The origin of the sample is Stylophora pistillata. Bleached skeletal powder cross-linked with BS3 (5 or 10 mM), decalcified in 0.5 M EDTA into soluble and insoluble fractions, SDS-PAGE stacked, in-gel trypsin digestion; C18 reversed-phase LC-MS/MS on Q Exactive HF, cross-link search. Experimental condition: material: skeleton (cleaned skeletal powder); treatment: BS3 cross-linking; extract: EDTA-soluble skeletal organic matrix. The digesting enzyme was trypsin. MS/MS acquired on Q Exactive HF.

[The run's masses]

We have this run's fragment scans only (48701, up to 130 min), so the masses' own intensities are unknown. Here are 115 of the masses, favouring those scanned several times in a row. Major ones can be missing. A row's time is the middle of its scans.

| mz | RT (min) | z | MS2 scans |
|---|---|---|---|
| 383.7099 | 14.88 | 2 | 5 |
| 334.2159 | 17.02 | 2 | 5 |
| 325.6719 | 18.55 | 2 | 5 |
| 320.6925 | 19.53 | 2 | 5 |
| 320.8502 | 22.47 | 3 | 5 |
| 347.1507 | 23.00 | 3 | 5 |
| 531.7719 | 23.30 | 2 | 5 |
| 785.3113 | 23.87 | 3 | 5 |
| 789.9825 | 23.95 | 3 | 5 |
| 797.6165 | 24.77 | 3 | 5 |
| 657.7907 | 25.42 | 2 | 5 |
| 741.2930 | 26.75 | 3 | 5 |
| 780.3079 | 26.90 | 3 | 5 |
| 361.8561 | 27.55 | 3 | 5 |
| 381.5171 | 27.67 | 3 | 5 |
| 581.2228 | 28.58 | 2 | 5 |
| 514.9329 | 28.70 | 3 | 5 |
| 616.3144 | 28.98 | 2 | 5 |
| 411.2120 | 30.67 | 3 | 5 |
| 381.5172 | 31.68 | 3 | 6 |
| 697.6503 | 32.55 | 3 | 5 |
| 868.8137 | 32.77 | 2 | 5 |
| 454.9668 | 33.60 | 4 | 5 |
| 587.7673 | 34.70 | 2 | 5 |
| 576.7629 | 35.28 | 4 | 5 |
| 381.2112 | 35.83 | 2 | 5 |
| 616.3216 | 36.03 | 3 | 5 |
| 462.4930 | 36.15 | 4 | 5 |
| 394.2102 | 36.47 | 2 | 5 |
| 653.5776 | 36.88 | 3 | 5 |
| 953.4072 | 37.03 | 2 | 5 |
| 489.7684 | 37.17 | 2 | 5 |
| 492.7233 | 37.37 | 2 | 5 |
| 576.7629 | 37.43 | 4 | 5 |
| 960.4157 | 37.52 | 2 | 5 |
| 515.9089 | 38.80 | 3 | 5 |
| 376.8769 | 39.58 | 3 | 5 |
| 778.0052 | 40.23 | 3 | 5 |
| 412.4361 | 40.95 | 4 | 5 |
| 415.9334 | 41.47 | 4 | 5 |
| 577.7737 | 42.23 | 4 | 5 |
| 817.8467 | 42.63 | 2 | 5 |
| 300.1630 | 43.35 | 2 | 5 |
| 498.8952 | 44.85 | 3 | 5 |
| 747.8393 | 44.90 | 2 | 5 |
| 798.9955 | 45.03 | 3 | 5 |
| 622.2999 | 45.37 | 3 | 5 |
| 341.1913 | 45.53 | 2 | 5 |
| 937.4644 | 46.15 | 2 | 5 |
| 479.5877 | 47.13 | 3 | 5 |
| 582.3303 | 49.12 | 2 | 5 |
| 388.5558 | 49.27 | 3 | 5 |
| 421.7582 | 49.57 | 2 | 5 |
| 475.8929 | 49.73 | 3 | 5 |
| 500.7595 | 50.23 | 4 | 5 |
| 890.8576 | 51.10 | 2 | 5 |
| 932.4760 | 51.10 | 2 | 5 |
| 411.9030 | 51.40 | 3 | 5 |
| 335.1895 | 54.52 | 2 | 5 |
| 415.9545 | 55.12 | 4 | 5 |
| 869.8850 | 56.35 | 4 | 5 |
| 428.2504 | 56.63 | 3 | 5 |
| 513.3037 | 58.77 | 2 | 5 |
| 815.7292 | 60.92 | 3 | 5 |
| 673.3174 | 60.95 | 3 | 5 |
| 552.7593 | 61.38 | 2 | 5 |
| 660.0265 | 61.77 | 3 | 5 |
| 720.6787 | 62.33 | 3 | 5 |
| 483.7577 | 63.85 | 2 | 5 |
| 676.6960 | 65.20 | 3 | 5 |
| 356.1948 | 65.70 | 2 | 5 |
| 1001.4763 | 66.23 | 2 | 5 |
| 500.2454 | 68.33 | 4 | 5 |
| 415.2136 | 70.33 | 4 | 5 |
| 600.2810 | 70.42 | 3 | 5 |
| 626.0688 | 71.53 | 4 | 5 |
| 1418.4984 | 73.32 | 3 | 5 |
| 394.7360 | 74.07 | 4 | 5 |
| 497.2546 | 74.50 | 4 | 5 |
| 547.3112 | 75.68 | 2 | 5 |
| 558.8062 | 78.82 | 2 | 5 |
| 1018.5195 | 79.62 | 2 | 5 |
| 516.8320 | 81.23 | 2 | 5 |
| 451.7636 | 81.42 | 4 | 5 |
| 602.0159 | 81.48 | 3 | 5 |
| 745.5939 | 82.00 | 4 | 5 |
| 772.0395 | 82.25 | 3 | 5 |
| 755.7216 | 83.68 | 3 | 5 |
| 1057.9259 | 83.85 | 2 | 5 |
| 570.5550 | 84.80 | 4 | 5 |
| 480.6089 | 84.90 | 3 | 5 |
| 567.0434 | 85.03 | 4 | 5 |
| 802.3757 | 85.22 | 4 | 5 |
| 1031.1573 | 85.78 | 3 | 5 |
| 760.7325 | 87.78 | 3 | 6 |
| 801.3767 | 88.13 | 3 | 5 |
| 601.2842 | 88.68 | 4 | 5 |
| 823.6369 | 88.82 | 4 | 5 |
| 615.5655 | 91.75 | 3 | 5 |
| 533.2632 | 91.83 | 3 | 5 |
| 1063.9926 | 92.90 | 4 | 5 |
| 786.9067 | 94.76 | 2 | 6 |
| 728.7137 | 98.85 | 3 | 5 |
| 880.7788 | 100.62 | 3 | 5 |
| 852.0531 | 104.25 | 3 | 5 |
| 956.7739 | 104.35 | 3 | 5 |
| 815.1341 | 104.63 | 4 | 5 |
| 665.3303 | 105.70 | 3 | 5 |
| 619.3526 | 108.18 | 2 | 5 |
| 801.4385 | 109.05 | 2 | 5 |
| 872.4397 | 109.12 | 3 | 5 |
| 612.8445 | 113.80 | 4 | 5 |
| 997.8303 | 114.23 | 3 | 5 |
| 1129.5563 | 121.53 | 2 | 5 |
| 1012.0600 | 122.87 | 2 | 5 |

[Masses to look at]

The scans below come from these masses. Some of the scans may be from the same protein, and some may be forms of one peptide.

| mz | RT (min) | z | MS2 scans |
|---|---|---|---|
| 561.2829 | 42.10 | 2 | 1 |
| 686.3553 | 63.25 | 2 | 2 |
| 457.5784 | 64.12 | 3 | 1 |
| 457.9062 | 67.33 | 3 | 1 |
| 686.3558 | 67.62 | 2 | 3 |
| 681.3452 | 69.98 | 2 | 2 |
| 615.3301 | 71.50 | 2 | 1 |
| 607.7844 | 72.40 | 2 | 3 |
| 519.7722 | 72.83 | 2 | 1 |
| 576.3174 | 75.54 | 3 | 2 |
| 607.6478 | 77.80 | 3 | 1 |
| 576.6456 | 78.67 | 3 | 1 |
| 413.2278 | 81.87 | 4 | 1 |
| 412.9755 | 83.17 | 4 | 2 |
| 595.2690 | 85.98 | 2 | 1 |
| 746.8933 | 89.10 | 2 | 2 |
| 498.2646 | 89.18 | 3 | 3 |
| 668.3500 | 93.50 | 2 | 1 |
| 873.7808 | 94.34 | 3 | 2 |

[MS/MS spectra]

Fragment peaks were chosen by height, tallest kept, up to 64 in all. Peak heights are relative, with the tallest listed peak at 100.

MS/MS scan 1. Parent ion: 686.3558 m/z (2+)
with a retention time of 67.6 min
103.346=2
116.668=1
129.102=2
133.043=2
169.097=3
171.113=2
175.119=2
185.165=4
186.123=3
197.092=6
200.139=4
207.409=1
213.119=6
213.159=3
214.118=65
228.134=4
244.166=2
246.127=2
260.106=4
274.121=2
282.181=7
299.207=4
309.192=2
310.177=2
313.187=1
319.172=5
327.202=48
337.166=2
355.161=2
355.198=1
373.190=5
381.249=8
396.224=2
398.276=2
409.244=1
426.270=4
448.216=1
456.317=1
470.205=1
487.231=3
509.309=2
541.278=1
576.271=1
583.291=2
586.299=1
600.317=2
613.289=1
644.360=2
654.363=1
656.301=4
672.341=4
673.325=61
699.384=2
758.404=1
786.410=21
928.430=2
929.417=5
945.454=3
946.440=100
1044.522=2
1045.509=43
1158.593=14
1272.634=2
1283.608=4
Sequence: VNLVC[+57.0215]LPQQ[+0.9840]GSR
Estimated confidence: 95%
Could also be: -
Protein: Transmembrane protease serine 9 (TMPRSS9, A0A2B4SA38)
Marked peaks:
- imm(C(cam)), 133.043
- y1, 175.119
- int(LV-CO), 185.165
- a2, 186.123
- b2-NH3, 197.092
- int(NL-CO), 200.139
- int(LV), 213.159
- b2, 214.118
- int(NL), 228.134
- int(C[+57.0215]L-CO), 246.127
- int(VC[+57.0215]), 260.106
- int(C[+57.0215]L), 274.121
- a3, 299.207
- b3-H2O, 309.192
- b3-NH3, 310.177
- y3, 319.172
- b3, 327.202
- y6 2+, 337.166
- int(PQQ[+0.9840]), 355.161
- int(LVC[+57.0215]), 373.190
- a4, 398.276
- b4-NH3, 409.244
- b4, 426.270
- y4, 448.216
- int(NLVC[+57.0215]), 487.231
- y5, 576.271
- b5, 586.299
- y6-NH3, 656.301
- y6, 673.325
- b6, 699.384
- y7, 786.410
- y8-H2O, 928.430
- y8-NH3, 929.417
- y8, 946.440
- y9, 1045.509
- y10, 1158.593
- y11, 1272.634

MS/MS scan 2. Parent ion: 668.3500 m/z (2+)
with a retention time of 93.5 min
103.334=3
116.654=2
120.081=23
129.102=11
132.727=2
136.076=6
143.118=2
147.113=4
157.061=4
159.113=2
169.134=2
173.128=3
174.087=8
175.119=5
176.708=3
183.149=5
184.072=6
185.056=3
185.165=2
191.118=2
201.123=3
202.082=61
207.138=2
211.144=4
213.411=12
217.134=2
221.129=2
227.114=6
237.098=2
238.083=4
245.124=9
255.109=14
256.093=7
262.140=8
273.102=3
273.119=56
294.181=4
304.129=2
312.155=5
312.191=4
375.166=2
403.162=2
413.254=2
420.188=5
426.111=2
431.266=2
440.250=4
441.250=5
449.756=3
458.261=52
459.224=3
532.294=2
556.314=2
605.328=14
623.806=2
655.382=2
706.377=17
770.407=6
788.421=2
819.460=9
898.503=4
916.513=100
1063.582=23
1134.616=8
Sequence: NSAFPLTFPVDK
Estimated confidence: 99%
Could also be: -
Protein: Transmembrane protease serine 9 (TMPRSS9, A0A2B4SA38)
Marked peaks:
- imm(F), 120.081
- y1-H2O, 129.102
- y1, 147.113
- a2, 174.087
- int(PL-CO), 183.149
- b2-H2O, 184.072
- b2-NH3, 185.056
- b2, 202.082
- int(PL), 211.144
- a3, 245.124
- b3-H2O, 255.109
- b3-NH3, 256.093
- y2, 262.140
- b3, 273.119
- int(PLT-H2O), 294.181
- int(PVD), 312.155
- int(PLT), 312.191
- b4-NH3, 403.162
- b4, 420.188
- y4-H2O, 440.250
- y8-H2O 2+, 449.756
- y4, 458.261
- int(FPVD), 459.224
- y9 2+, 532.294
- int(PLTFP), 556.314
- y5, 605.328
- int(PLTFPV), 655.382
- y6, 706.377
- y7, 819.460
- y8-H2O, 898.503
- y8, 916.513
- y9, 1063.582
- y10, 1134.616

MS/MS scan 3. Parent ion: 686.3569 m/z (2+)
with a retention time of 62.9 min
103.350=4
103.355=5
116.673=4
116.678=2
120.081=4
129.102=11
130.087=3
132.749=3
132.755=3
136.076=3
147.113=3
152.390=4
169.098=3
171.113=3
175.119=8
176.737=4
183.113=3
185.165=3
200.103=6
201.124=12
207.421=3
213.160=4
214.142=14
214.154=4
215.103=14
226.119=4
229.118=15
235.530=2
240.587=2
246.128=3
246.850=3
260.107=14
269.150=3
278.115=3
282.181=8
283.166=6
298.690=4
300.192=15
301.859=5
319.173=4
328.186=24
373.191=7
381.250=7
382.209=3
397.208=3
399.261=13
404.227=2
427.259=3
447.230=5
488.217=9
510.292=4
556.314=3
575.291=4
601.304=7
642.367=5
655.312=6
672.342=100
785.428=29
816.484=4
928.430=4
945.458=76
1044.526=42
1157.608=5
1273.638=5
Sequence: VN[+0.9840]LVC[+57.0215]LPQQGSR
Estimated confidence: 98%
Could also be: -
Protein: Transmembrane protease serine 9 (TMPRSS9, A0A2B4SA38)
Marked peaks:
- y1, 175.119
- int(LV-CO), 185.165
- int(N[+0.9840]L-CO), 201.124
- int(LV), 213.160
- b2, 215.103
- int(PQ), 226.119
- int(N[+0.9840]L), 229.118
- int(VC[+57.0215]), 260.107
- a3, 300.192
- y3, 319.173
- b3, 328.186
- int(LVC[+57.0215]), 373.191
- a4, 399.261
- b4, 427.259
- y4, 447.230
- int(N[+0.9840]LVC[+57.0215]), 488.217
- y5, 575.291
- y6-NH3, 655.312
- y6, 672.342
- y7, 785.428
- y8-NH3, 928.430
- y8, 945.458
- y9, 1044.526
- y10, 1157.608

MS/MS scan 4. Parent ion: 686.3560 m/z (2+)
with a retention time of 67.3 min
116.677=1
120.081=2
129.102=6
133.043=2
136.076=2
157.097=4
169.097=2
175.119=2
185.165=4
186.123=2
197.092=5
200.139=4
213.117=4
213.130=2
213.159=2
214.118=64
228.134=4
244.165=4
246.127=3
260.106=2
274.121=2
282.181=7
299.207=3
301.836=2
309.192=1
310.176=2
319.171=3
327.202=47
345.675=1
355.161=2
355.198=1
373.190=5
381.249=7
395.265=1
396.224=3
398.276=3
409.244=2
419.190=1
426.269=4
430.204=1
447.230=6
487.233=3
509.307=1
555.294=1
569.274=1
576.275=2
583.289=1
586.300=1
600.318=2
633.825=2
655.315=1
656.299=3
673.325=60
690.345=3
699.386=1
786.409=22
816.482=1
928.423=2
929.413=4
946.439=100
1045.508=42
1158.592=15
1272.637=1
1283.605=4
Same precursor as scan 1 and at about the same time. A modification may sit on another residue here, which would move the fragments between the two sites. Shared peaks include scan 1's y3, y5, y6, y7, y8, y9, y10 and y11.
Sequence: VNLVC[+57.0215]LPQ[+0.9840]QGSR
Estimated confidence: 98%
Could also be: -
Protein: Transmembrane protease serine 9 (TMPRSS9, A0A2B4SA38)
Marked peaks:
- imm(C(cam)), 133.043
- y1, 175.119
- int(LV-CO), 185.165
- a2, 186.123
- b2-NH3, 197.092
- int(NL-CO), 200.139
- int(LV), 213.159
- b2, 214.118
- int(NL), 228.134
- int(C[+57.0215]L-CO), 246.127
- int(VC[+57.0215]), 260.106
- int(C[+57.0215]L), 274.121
- a3, 299.207
- b3-H2O, 309.192
- b3-NH3, 310.176
- y3, 319.171
- b3, 327.202
- int(PQ[+0.9840]Q), 355.161
- int(LVC[+57.0215]), 373.190
- a4, 398.276
- b4-NH3, 409.244
- b4, 426.269
- y4-NH3, 430.204
- y4, 447.230
- int(NLVC[+57.0215]), 487.233
- b5-NH3, 569.274
- y5, 576.275
- b5, 586.300
- y6-H2O, 655.315
- y6-NH3, 656.299
- y6, 673.325
- b6, 699.386
- y7, 786.409
- y8-H2O, 928.423
- y8-NH3, 929.413
- y8, 946.439
- y9, 1045.508
- y10, 1158.592
- y11, 1272.637

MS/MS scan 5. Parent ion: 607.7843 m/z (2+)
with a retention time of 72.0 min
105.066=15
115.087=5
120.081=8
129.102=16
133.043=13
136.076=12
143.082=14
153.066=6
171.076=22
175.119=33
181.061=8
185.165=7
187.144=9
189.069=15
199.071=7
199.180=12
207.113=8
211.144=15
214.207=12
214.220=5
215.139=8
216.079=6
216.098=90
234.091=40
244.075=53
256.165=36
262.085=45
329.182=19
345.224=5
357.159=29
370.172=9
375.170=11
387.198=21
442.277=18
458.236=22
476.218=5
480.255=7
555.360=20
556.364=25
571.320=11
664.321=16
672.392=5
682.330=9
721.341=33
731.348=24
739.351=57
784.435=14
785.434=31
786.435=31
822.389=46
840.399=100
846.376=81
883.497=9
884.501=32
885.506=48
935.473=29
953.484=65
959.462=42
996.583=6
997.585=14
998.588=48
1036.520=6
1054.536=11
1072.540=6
Sequence: C[+57.0215]TITGW[+15.9949]GFTR
Estimated confidence: 90%
Could also be: -
Protein: Transmembrane protease serine 9 (TMPRSS9, A0A2B4SA38)
Marked peaks:
- imm(F), 120.081
- a1, 133.043
- y1, 175.119
- int(TI-CO), 187.144
- int(TI), 215.139
- a2, 234.091
- b2-H2O, 244.075
- b2, 262.085
- b3-H2O, 357.159
- b3, 375.170
- b4, 476.218
- y4, 480.255
- y5-H2O, 664.321
- y5, 682.330
- y6-H2O, 721.341
- y6, 739.351
- y7-H2O, 822.389
- y7, 840.399
- y8-H2O, 935.473
- y8, 953.484
- y9-H2O, 1036.520
- y9, 1054.536

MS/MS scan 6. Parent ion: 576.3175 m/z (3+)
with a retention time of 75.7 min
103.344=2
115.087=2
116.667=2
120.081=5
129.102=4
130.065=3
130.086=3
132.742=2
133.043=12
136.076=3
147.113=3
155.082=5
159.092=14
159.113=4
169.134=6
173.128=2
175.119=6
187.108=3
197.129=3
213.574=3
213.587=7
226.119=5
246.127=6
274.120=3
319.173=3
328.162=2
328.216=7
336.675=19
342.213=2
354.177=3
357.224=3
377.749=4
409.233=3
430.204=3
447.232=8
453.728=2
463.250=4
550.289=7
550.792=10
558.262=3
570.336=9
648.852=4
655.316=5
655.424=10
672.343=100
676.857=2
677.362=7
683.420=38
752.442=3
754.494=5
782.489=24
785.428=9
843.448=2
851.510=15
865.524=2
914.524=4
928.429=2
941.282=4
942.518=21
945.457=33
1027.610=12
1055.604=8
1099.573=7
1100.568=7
Relative to scan 3, this peptide measures about 355.23 Da heavier. Shared peaks include that scan's y1, y3, y4, y6, y7 and y8. Shifted by that mass: that scan's b2 to 570.336 (b5 here), b3 to 683.420 (b6 here), b4 to 782.489 (b7 here).
Sequence: SLRVNLVC[+57.0215]LPQQGSR
Estimated confidence: 99%
Could also be: -
Protein: Transmembrane protease serine 9 (TMPRSS9, A0A2B4SA38)
Marked peaks:
- imm(C(cam)), 133.043
- a2, 173.128
- y1, 175.119
- int(PQ), 226.119
- int(C[+57.0215]L-CO), 246.127
- int(C[+57.0215]L), 274.120
- y3, 319.173
- y6-NH3 2+, 328.162
- y6 2+, 336.675
- b6 2+, 342.213
- int(PQQ), 354.177
- b3, 357.224
- y4-NH3, 430.204
- y4, 447.232
- b8-NH3 2+, 463.250
- y5-NH3, 558.262
- b5, 570.336
- y6-NH3, 655.316
- a6, 655.424
- y6, 672.343
- y12-H2O 2+, 676.857
- b6, 683.420
- a7, 754.494
- b7, 782.489
- y7, 785.428
- a8, 914.524
- y8-NH3, 928.429
- b8, 942.518
- y8, 945.457
- a9, 1027.610
- b9, 1055.604

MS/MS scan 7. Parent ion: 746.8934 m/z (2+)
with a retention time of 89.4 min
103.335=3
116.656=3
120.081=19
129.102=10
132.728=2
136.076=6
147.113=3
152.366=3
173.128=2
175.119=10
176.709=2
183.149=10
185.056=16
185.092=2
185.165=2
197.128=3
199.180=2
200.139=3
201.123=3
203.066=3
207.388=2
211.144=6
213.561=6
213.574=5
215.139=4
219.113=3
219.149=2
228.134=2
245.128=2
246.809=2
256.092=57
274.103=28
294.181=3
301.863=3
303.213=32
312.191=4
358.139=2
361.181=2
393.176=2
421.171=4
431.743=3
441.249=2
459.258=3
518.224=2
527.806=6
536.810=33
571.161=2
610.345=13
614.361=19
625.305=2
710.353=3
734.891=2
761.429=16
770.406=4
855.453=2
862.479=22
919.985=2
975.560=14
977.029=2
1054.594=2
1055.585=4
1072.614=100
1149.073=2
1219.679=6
Sequence: N[+0.9840]SAFPLTFPVDKR
Estimated confidence: 99%
Could also be: -
Protein: Transmembrane protease serine 9 (TMPRSS9, A0A2B4SA38)
Marked peaks:
- imm(F), 120.081
- y1, 175.119
- int(PL-CO), 183.149
- b2-H2O, 185.056
- int(PV), 197.128
- b2, 203.066
- int(PL), 211.144
- int(LT), 215.139
- int(AF), 219.113
- int(FP), 245.128
- b3-H2O, 256.092
- b3, 274.103
- int(PLT-H2O), 294.181
- y2, 303.213
- int(PLT), 312.191
- a4, 393.176
- b4, 421.171
- y7 2+, 431.743
- int(FPLT), 459.258
- b5, 518.224
- y9-H2O 2+, 527.806
- y9 2+, 536.810
- y10 2+, 610.345
- y5, 614.361
- y6, 761.429
- y7, 862.479
- y8, 975.560
- y9-H2O, 1054.594
- y9-NH3, 1055.585
- y9, 1072.614
- y10, 1219.679

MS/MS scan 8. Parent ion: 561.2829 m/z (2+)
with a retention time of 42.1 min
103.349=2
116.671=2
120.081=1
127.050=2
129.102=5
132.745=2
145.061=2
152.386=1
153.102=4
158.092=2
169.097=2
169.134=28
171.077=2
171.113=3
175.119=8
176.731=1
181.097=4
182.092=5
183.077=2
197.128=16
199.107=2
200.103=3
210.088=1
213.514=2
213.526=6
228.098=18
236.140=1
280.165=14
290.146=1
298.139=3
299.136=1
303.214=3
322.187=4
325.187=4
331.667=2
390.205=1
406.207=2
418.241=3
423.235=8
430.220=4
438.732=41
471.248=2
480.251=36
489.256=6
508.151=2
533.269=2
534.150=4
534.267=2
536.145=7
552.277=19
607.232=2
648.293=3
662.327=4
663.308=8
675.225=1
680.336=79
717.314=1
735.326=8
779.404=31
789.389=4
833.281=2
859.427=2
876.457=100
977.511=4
Sequence: GSTPVQETFR
Estimated confidence: 99%
Could also be: -
Protein: Transmembrane protease serine 9 (TMPRSS9, A0A2B4SA38)
Marked peaks:
- imm(F), 120.081
- b2-H2O, 127.050
- b2, 145.061
- y1-NH3, 158.092
- int(PV-CO), 169.134
- int(TP-CO), 171.113
- y1, 175.119
- int(TP-H2O), 181.097
- int(PV), 197.128
- int(TP), 199.107
- b3-H2O, 228.098
- y2, 322.187
- int(PVQ), 325.187
- y5-H2O 2+, 331.667
- y6 2+, 390.205
- y3-NH3, 406.207
- y3, 423.235
- y7-NH3 2+, 430.220
- y7 2+, 438.732
- y8-H2O 2+, 480.251
- y8 2+, 489.256
- y4-H2O, 534.267
- y4, 552.277
- y5-H2O, 662.327
- y5-NH3, 663.308
- y5, 680.336
- y6, 779.404
- y7-NH3, 859.427
- y7, 876.457
- y8, 977.511

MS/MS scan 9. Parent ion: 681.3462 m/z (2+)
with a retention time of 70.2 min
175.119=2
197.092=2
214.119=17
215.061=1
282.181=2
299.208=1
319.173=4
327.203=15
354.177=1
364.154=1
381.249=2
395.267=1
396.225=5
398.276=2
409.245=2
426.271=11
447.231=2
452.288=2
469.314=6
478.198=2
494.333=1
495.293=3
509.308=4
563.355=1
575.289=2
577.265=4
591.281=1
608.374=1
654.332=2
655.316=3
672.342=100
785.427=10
Compared with scan 1, the neutral mass is about 10.02 Da lighter. The peaks in common include that scan's b2, b3, b4, y1 and y3.
Sequence: VNLVC[+47.9847]LPQQGSR
Estimated confidence: 90%
Could also be: -
Protein: Transmembrane protease serine 9 (TMPRSS9, A0A2B4SA38)
Marked peaks:
- y1, 175.119
- b2-NH3, 197.092
- b2, 214.119
- a3, 299.208
- y3, 319.173
- b3, 327.203
- int(PQQ), 354.177
- int(LVC[+47.9847]), 364.154
- a4, 398.276
- b4-NH3, 409.245
- b4, 426.271
- y4, 447.231
- int(NLVC[+47.9847]), 478.198
- y5, 575.289
- b5, 577.265
- y6-H2O, 654.332
- y6-NH3, 655.316
- y6, 672.342
- y7, 785.427

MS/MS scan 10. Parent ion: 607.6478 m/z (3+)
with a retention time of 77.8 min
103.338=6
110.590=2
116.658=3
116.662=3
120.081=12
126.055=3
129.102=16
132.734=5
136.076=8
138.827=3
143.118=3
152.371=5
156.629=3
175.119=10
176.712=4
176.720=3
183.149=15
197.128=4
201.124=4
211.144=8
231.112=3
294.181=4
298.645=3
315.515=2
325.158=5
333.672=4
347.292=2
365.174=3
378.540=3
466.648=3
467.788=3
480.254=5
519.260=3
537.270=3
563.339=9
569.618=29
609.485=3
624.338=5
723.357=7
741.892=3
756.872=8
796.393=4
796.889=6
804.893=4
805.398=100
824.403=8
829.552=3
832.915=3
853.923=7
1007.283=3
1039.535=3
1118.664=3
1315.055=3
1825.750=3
Sequence: IPPGTRC[+57.0215]TITGWGFTR at M+1
Estimated confidence: 99%
Could also be: -
Protein: Transmembrane protease serine 9 (TMPRSS9, A0A2B4SA38)
Marked peaks:
- imm(F), 120.081
- y1, 175.119
- a2, 183.149
- b2, 211.144
- y5-NH3 2+, 325.158
- y5 2+, 333.672
- y4, 480.254
- y14 3+, 537.270
- y15 3+, 569.618
- y6, 723.357
- y13 2+, 756.872
- y14-H2O 2+, 796.393
- y14-NH3 2+, 796.889
- y14 2+, 805.398
- y7, 824.403
- y15 2+, 853.923

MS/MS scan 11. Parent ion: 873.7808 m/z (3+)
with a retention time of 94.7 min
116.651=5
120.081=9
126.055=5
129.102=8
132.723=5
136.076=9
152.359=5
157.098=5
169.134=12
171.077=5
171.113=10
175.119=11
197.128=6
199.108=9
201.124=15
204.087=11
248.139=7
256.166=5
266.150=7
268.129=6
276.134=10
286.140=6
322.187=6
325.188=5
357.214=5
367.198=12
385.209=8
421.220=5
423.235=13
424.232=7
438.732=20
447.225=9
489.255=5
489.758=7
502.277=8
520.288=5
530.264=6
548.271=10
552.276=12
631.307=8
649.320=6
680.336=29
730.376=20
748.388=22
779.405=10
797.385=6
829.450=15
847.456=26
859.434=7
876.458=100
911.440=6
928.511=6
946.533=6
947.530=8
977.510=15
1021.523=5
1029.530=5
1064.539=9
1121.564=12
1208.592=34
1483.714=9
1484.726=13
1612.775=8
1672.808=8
Against scan 8, this peptide measures about 1497.77 Da heavier. Recurring here: scan 8's y3, y4, y5, y6, y7, y7 2+, y8 and y8 2+.
Sequence: TPSVYTVVVGAHSLSGSTPVQETFR
Estimated confidence: 90%
Could also be: -
Protein: Transmembrane protease serine 9 (TMPRSS9, A0A2B4SA38)
Marked peaks:
- imm(F), 120.081
- int(VG-CO), 129.102
- imm(Y), 136.076
- int(VG), 157.098
- int(PV-CO), 169.134
- a2, 171.113
- y1, 175.119
- int(PV), 197.128
- b2, 199.108
- int(TV), 201.124
- int(VVG), 256.166
- b3-H2O, 268.129
- b3, 286.140
- y2, 322.187
- int(PVQ), 325.188
- a4, 357.214
- b4-H2O, 367.198
- b4, 385.209
- y3, 423.235
- y7 2+, 438.732
- int(PSVY), 447.225
- y8 2+, 489.255
- y8 2+ 13C, 489.758
- b5-H2O, 530.264
- b5, 548.271
- y4, 552.276
- b6-H2O, 631.307
- b6, 649.320
- y5, 680.336
- b7-H2O, 730.376
- b7, 748.388
- y6, 779.405
- b8-H2O, 829.450
- b8, 847.456
- y7-NH3, 859.434
- y7, 876.458
- b9-H2O, 928.511
- b9, 946.533
- y8, 977.510
- y9, 1064.539
- y10, 1121.564
- y11, 1208.592

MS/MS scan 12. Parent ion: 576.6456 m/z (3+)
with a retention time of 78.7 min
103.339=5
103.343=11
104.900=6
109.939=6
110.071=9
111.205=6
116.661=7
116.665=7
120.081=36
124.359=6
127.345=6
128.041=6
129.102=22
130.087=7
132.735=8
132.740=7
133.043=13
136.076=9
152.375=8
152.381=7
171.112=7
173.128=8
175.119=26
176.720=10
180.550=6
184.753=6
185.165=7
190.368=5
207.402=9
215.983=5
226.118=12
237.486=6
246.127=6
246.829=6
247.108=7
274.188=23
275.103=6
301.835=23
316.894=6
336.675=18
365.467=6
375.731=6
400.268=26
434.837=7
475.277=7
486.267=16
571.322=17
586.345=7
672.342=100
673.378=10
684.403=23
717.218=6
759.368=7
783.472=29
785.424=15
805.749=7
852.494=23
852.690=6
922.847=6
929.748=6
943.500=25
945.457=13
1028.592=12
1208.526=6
Compared with scan 6, this peptide measures about 0.98 Da heavier. Recurring here: that scan's y1, y6, y6 2+, y7 and y8. Shifted by that mass: scan 6's b5 to 571.322, b6 to 684.403, b7 to 783.472, b8 to 943.500.
Sequence: SLRVN[+0.9840]LVC[+57.0215]LPQQGSR
Estimated confidence: 85%
Could also be: -
Protein: Transmembrane protease serine 9 (TMPRSS9, A0A2B4SA38)
Marked peaks:
- imm(C(cam)), 133.043
- a2, 173.128
- y1, 175.119
- y6 2+, 336.675
- b5, 571.322
- y6, 672.342
- b6, 684.403
- b7, 783.472
- y7, 785.424
- b8, 943.500
- y8, 945.457

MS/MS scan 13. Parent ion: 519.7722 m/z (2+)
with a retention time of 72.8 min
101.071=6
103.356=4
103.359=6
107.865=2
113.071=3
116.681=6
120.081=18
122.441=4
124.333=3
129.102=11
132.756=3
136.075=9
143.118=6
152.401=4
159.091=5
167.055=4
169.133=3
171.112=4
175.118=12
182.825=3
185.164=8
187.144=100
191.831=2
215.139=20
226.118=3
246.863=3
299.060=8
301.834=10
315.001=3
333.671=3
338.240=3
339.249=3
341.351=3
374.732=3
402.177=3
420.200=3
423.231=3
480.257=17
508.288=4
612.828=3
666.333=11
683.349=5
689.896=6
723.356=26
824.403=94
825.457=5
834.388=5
Sequence: TITGWGFTR
Estimated confidence: 99%
Could also be: -
Protein: Transmembrane protease serine 9 (TMPRSS9, A0A2B4SA38)
Marked peaks:
- imm(F), 120.081
- imm(W), 159.091
- y1, 175.118
- a2, 187.144
- b2, 215.139
- y5 2+, 333.671
- int(TGWG), 402.177
- y3, 423.231
- y4, 480.257
- y5, 666.333
- y6, 723.356
- y7, 824.403

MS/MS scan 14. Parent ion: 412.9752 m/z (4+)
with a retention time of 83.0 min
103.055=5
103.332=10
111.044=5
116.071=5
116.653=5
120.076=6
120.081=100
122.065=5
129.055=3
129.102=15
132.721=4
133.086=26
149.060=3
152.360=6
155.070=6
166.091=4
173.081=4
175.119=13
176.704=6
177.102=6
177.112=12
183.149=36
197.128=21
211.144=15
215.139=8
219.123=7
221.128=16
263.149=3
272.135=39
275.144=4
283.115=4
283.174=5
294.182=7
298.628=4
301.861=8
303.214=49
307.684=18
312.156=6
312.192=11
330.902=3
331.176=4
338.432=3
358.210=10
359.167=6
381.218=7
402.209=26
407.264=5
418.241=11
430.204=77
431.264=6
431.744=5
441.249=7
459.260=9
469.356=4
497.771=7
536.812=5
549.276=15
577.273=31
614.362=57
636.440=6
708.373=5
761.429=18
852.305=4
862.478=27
Against scan 7, the neutral mass is about 156.10 Da heavier. Recurring here: scan 7's y1, y2, y5, y6, y7, y7 2+ and y9 2+. Shifted by that mass: that scan's b2 to 359.167 (b3 here), b3 to 430.204 (b4 here), b4 to 577.273 (b5 here).
Sequence: RN[+0.9840]SAFPLTFPVDKR
Estimated confidence: 99%
Could also be: -
Protein: Transmembrane protease serine 9 (TMPRSS9, A0A2B4SA38)
Marked peaks:
- imm(F), 120.081
- y1, 175.119
- int(PL-CO), 183.149
- int(PV), 197.128
- int(PL), 211.144
- int(LT), 215.139
- b2, 272.135
- int(PLT-H2O), 294.182
- y2, 303.214
- y5 2+, 307.684
- int(PVD), 312.156
- int(PLT), 312.192
- a3, 331.176
- y9 3+, 358.210
- b3, 359.167
- y6 2+, 381.218
- a4, 402.209
- y3, 418.241
- b4, 430.204
- y7 2+, 431.744
- int(FPLT), 459.260
- y9 2+, 536.812
- a5, 549.276
- b5, 577.273
- y5, 614.362
- y6, 761.429
- y7, 862.478

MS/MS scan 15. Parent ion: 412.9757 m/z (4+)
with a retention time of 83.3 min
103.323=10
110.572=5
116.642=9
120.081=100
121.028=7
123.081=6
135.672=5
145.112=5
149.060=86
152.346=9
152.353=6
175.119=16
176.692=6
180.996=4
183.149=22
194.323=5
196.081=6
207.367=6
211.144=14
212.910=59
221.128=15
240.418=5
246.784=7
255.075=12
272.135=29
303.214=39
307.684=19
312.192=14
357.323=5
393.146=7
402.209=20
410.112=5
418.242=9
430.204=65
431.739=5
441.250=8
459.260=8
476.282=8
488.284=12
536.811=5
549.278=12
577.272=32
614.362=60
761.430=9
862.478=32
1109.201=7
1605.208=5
The same precursor as scan 14 and at about the same time. Recurring here: scan 14's y2, y3, y5, y5 2+, y6, y7, y7 2+ and y9 2+.
Sequence: RN[+0.9840]SAFPLTFPVDKR
Estimated confidence: 99%
Could also be: -
Protein: Transmembrane protease serine 9 (TMPRSS9, A0A2B4SA38)
Marked peaks:
- imm(F), 120.081
- y1, 175.119
- int(PL-CO), 183.149
- int(PL), 211.144
- b2, 272.135
- y2, 303.214
- y5 2+, 307.684
- int(PLT), 312.192
- a4, 402.209
- y3, 418.242
- b4, 430.204
- y7 2+, 431.739
- int(FPLT), 459.260
- y8 2+, 488.284
- y9 2+, 536.811
- a5, 549.278
- b5, 577.272
- y5, 614.362
- y6, 761.430
- y7, 862.478

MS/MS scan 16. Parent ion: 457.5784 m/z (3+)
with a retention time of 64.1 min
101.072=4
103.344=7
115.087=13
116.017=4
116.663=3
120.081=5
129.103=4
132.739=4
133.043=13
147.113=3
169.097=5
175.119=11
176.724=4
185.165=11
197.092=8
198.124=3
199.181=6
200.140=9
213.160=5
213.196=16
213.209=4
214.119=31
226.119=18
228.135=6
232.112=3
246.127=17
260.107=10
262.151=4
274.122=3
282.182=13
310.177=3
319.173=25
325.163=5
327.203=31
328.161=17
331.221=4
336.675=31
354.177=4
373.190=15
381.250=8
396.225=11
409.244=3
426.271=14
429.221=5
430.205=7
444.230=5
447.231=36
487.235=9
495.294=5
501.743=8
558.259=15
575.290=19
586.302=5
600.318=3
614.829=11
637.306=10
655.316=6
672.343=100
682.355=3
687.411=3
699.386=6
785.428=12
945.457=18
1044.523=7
Compared with scan 1, the neutral mass is about 0.98 Da lighter. The peaks in common include that scan's b2, b3, b4, b5, b6, y1 and y3. Shifted by that mass, divided by the ion's charge: that scan's y4 to 447.231, y5 to 575.290, y6 to 672.343, y6 2+ to 336.675, y7 to 785.428.
Sequence: VNLVC[+57.0215]LPQQGSR
Estimated confidence: 99%
Could also be: -
Protein: Transmembrane protease serine 9 (TMPRSS9, A0A2B4SA38)
Marked peaks:
- imm(Q), 101.072
- imm(C(cam)), 133.043
- y1, 175.119
- int(LV-CO), 185.165
- b2-NH3, 197.092
- int(PQ-CO), 198.124
- int(NL-CO), 200.140
- int(LV), 213.160
- b2, 214.119
- int(PQ), 226.119
- int(NL), 228.135
- int(VC[+57.0215]-CO), 232.112
- int(C[+57.0215]L-CO), 246.127
- int(VC[+57.0215]), 260.107
- y2, 262.151
- int(C[+57.0215]L), 274.122
- b3-NH3, 310.177
- y3, 319.173
- b3, 327.203
- y6-NH3 2+, 328.161
- y6 2+, 336.675
- int(PQQ), 354.177
- int(LVC[+57.0215]), 373.190
- b4-NH3, 409.244
- b4, 426.271
- y4-H2O, 429.221
- y4-NH3, 430.205
- y4, 447.231
- int(NLVC[+57.0215]), 487.235
- y5-NH3, 558.259
- y5, 575.290
- b5, 586.302
- y6-NH3, 655.316
- y6, 672.343
- b6-NH3, 682.355
- b6, 699.386
- y7, 785.428
- y8, 945.457
- y9, 1044.523

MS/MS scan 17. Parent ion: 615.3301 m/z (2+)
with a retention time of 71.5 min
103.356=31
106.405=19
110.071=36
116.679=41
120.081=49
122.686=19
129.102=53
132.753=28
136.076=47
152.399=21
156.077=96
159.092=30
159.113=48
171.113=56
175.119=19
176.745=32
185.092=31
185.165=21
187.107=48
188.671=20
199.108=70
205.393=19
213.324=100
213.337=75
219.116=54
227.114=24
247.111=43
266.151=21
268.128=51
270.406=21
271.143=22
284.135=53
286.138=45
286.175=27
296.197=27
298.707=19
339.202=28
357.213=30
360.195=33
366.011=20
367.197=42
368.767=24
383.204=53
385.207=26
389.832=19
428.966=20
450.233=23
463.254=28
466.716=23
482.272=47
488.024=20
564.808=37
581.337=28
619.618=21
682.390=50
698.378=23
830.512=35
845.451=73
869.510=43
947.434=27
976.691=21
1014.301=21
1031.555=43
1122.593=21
Against scan 11, this peptide measures about 1389.67 Da lighter. Shared peaks include that scan's b2, b3 and b4.
Sequence: TPSVYTVVVGAH
Estimated confidence: 99%
Could also be: -
Protein: Transmembrane protease serine 9 (TMPRSS9, A0A2B4SA38)
Marked peaks:
- imm(H), 110.071
- imm(Y), 136.076
- y1, 156.077
- a2, 171.113
- b2, 199.108
- y2, 227.114
- b3-H2O, 268.128
- y3, 284.135
- b3, 286.138
- a4, 357.213
- b4-H2O, 367.197
- y4, 383.204
- b4, 385.207
- int(VYTV), 463.254
- y5, 482.272
- y11 2+, 564.808
- y6, 581.337
- y7, 682.390
- y8, 845.451
- y10, 1031.555

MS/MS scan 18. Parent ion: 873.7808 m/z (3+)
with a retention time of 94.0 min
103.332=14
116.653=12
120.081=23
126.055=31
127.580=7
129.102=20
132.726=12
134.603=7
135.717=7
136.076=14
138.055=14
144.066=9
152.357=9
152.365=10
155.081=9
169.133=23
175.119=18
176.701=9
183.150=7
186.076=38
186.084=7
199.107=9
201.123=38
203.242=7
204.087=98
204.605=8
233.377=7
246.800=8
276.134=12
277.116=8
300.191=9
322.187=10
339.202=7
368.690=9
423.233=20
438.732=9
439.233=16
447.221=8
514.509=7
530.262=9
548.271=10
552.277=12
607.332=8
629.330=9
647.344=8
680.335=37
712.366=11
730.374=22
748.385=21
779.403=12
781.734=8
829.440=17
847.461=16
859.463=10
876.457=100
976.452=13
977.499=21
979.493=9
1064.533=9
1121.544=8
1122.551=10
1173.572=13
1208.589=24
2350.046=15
The same precursor as scan 11. Shared peaks include scan 11's y4, y5, y6, y7, y7 2+, y8, y9 and y11.
Sequence: TPSVYTVVVGAHSLSGSTPVQETFR
Estimated confidence: 90%
Could also be: -
Protein: Transmembrane protease serine 9 (TMPRSS9, A0A2B4SA38)
Marked peaks:
- imm(F), 120.081
- imm(Y), 136.076
- y1, 175.119
- b2, 199.107
- int(TV), 201.123
- int(TVV), 300.191
- y2, 322.187
- y3, 423.233
- y7 2+, 438.732
- int(PSVY), 447.221
- b5-H2O, 530.262
- b5, 548.271
- y4, 552.277
- y5, 680.335
- b7-H2O, 730.374
- b7, 748.385
- y6, 779.403
- b8-H2O, 829.440
- b8, 847.461
- y7, 876.457
- y8, 977.499
- y9, 1064.533
- y11, 1208.589

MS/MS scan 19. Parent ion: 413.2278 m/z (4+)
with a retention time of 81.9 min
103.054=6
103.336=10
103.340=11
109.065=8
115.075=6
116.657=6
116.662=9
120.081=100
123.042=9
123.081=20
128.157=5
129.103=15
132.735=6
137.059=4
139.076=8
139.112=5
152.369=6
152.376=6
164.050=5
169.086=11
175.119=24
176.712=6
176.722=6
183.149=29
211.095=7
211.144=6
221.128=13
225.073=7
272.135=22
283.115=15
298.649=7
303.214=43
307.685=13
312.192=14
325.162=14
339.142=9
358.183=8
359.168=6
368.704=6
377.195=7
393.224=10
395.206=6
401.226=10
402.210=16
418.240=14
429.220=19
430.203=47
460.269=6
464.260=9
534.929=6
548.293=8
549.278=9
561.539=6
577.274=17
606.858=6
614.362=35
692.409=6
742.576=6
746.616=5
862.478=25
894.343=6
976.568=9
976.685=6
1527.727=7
Sequence: RN[+0.9840]SAFPLTFPVDKR at M+1
Estimated confidence: 90%
Could also be: -
Protein: Transmembrane protease serine 9 (TMPRSS9, A0A2B4SA38)
Marked peaks:
- imm(F), 120.081
- y1, 175.119
- int(PL-CO), 183.149
- int(PL), 211.144
- b2, 272.135
- y2, 303.214
- y5 2+, 307.685
- int(PLT), 312.192
- b3, 359.168
- a4, 402.210
- y3, 418.240
- b4, 430.203
- a5, 549.278
- b5, 577.274
- y5, 614.362
- y7, 862.478

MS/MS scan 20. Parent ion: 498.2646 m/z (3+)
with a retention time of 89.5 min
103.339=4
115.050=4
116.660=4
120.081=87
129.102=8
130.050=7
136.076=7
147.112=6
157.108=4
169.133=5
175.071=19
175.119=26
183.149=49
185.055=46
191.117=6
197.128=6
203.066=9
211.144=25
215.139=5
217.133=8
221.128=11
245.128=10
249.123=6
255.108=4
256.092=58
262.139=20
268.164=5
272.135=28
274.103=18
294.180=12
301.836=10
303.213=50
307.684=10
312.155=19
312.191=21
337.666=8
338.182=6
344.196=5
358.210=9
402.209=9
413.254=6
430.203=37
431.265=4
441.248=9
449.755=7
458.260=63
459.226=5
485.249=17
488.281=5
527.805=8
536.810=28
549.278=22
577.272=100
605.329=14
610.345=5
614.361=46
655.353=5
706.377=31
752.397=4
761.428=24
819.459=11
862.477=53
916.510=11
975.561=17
Against scan 14, the neutral mass is about 156.10 Da lighter. The peaks in common include that scan's b2, b4 and b5. Moved by the same mass: that scan's y2 to 147.112 (y1 here), y3 to 262.139 (y2 here), y5 to 458.260 (y4 here), y6 to 605.329 (y5 here), y7 to 706.377 (y6 here).
Sequence: RN[+0.9840]SAFPLTFPVDK
Estimated confidence: 90%
Could also be: -
Protein: Transmembrane protease serine 9 (TMPRSS9, A0A2B4SA38)
Marked peaks:
- imm(F), 120.081
- y1-H2O, 129.102
- y1, 147.112
- b2-NH3, 255.108
- int(N[+0.9840]SA-H2O), 256.092
- y2, 262.139
- b2, 272.135
- int(N[+0.9840]SA), 274.103
- int(PLT-H2O), 294.180
- int(PVD), 312.155
- int(PLT), 312.191
- b6 2+, 337.666
- int(FPV), 344.196
- int(FPL), 358.210
- a4, 402.209
- b4, 430.203
- y8-H2O 2+, 449.755
- y4, 458.260
- int(FPVD), 459.226
- a5, 549.278
- b5, 577.272
- y5, 605.329
- y6, 706.377
- y7, 819.459
- y8, 916.510

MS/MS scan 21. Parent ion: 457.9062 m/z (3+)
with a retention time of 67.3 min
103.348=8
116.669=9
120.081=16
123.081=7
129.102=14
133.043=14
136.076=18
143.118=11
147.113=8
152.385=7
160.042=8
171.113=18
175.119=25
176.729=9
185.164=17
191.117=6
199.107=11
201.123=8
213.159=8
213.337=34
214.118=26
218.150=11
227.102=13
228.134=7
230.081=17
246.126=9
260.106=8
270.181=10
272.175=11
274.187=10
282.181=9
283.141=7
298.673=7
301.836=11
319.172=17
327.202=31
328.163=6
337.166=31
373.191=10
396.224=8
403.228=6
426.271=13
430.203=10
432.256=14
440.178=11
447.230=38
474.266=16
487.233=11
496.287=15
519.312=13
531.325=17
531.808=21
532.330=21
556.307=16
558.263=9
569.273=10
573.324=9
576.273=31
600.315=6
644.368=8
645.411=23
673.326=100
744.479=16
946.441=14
The same neutral mass as scan 1, at another charge and at about the same time. A modification may sit on another residue here, which would move the fragments between the two sites. Recurring here: that scan's b3, b4, y1, y3, y5, y6, y6 2+ and y8.
Sequence: VNLVC[+57.0215]LPQ[+0.9840]QGSR
Estimated confidence: 95%
Could also be: -
Protein: Transmembrane protease serine 9 (TMPRSS9, A0A2B4SA38)
Marked peaks:
- imm(C(cam)), 133.043
- y1, 175.119
- b2, 214.118
- y3, 319.172
- b3, 327.202
- y6-H2O 2+, 328.163
- y6 2+, 337.166
- int(LVC[+57.0215]), 373.191
- b4, 426.271
- y4-NH3, 430.203
- y4, 447.230
- int(NLVC[+57.0215]), 487.233
- y5-H2O, 558.263
- b5-NH3, 569.273
- y5, 576.273
- y6, 673.326
- y8, 946.441

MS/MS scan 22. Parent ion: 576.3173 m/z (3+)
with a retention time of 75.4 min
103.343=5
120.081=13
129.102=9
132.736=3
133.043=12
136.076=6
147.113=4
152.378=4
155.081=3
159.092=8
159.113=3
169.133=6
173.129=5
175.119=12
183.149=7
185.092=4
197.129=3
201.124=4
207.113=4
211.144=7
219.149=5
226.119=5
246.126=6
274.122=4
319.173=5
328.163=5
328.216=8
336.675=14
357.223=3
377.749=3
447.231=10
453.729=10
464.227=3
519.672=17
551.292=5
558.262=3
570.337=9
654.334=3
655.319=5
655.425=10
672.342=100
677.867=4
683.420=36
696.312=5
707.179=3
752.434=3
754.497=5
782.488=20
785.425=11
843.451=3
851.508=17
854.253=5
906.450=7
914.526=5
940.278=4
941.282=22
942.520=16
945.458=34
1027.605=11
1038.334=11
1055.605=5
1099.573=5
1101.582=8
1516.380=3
Same precursor as scan 6 and at about the same time. Recurring here: that scan's b9, y1, y3, y4, y6, y6 2+, y7 and y8.
Sequence: SLRVNLVC[+57.0215]LPQQGSR
Estimated confidence: 99%
Could also be: -
Protein: Transmembrane protease serine 9 (TMPRSS9, A0A2B4SA38)
Marked peaks:
- imm(C(cam)), 133.043
- a2, 173.129
- y1, 175.119
- int(LP-CO), 183.149
- b2, 201.124
- int(LP), 211.144
- int(PQ), 226.119
- int(C[+57.0215]L-CO), 246.126
- int(C[+57.0215]L), 274.122
- y3, 319.173
- y6-NH3 2+, 328.163
- y6 2+, 336.675
- b3, 357.223
- y4, 447.231
- y8-H2O 2+, 464.227
- y5-NH3, 558.262
- b5, 570.337
- y6-H2O, 654.334
- y6-NH3, 655.319
- a6, 655.425
- y6, 672.342
- b6, 683.420
- a7, 754.497
- b7, 782.488
- y7, 785.425
- a8, 914.526
- b8, 942.520
- y8, 945.458
- a9, 1027.605
- b9, 1055.605

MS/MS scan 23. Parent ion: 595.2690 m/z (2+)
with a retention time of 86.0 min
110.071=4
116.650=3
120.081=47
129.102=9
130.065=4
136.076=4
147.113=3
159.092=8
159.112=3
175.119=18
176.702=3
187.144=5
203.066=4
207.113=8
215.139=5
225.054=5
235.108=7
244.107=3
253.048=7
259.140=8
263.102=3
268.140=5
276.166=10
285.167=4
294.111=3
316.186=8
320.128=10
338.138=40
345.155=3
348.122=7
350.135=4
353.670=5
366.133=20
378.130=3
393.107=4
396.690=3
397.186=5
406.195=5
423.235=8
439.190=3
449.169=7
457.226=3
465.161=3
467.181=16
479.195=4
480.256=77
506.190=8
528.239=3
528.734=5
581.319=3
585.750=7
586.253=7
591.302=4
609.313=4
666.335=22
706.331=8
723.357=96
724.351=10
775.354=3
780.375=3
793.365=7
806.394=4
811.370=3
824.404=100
Against scan 13, the neutral mass is about 150.99 Da heavier. Shared peaks include scan 13's y1, y3, y4, y5, y6 and y7. Moved by the same mass: scan 13's b2 to 366.133 (b3 here).
Sequence: C[+47.9847]TITGWGFTR
Estimated confidence: 85%
Could also be: -
Protein: Transmembrane protease serine 9 (TMPRSS9, A0A2B4SA38)
Marked peaks:
- imm(F), 120.081
- imm(W), 159.092
- y1, 175.119
- int(TI-CO), 187.144
- int(TI), 215.139
- a2, 225.054
- int(GW), 244.107
- b2, 253.048
- y2-NH3, 259.140
- y2, 276.166
- int(TIT), 316.186
- a3, 338.138
- int(TGW), 345.155
- b3-H2O, 348.122
- y6-NH3 2+, 353.670
- b3, 366.133
- y3, 423.235
- b4-H2O, 449.169
- b4, 467.181
- y4, 480.256
- b5-H2O, 506.190
- y5, 666.335
- y6-NH3, 706.331
- y6, 723.357
- y7-H2O, 806.394
- y7, 824.404

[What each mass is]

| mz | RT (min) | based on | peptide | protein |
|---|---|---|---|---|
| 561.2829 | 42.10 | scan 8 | GSTPVQETFR | TMPRSS9 |
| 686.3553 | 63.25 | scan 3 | VN[+0.9840]LVC[+57.0215]LPQQGSR | TMPRSS9 |
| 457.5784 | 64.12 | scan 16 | VNLVC[+57.0215]LPQQGSR | TMPRSS9 |
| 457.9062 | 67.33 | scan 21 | VNLVC[+57.0215]LPQ[+0.9840]QGSR | TMPRSS9 |
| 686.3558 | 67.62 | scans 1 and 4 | VNLVC[+57.0215]LPQ[+0.9840]QGSR | TMPRSS9 |
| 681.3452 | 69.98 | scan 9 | VNLVC[+47.9847]LPQQGSR | TMPRSS9 |
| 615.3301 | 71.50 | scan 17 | TPSVYTVVVGAH | TMPRSS9 |
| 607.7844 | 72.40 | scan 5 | C[+57.0215]TITGW[+15.9949]GFTR | TMPRSS9 |
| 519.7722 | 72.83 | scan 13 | TITGWGFTR | TMPRSS9 |
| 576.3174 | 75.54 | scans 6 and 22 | SLRVNLVC[+57.0215]LPQQGSR | TMPRSS9 |
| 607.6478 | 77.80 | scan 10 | IPPGTRC[+57.0215]TITGWGFTR at M+1 | TMPRSS9 |
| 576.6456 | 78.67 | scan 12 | SLRVN[+0.9840]LVC[+57.0215]LPQQGSR | TMPRSS9 |
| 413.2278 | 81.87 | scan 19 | RN[+0.9840]SAFPLTFPVDKR at M+1 | TMPRSS9 |
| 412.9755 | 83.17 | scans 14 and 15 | RN[+0.9840]SAFPLTFPVDKR | TMPRSS9 |
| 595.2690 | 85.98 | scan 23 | C[+47.9847]TITGWGFTR | TMPRSS9 |
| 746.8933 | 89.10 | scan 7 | N[+0.9840]SAFPLTFPVDKR | TMPRSS9 |
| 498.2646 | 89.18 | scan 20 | RN[+0.9840]SAFPLTFPVDK | TMPRSS9 |
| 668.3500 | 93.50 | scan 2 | NSAFPLTFPVDK | TMPRSS9 |
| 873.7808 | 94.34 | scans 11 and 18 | TPSVYTVVVGAHSLSGSTPVQETFR | TMPRSS9 |

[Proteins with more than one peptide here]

- Scans 1, 2, 3, 4, 5, 6, 7, 8, 9, 10, 11, 12, 13, 14, 15, 16, 17, 18, 19, 20, 21, 22 and 23: 12 peptides of Transmembrane protease serine 9 (TMPRSS9, A0A2B4SA38). These scans cover residues 406-430, 461-491 and 516-529 of its 789 residues.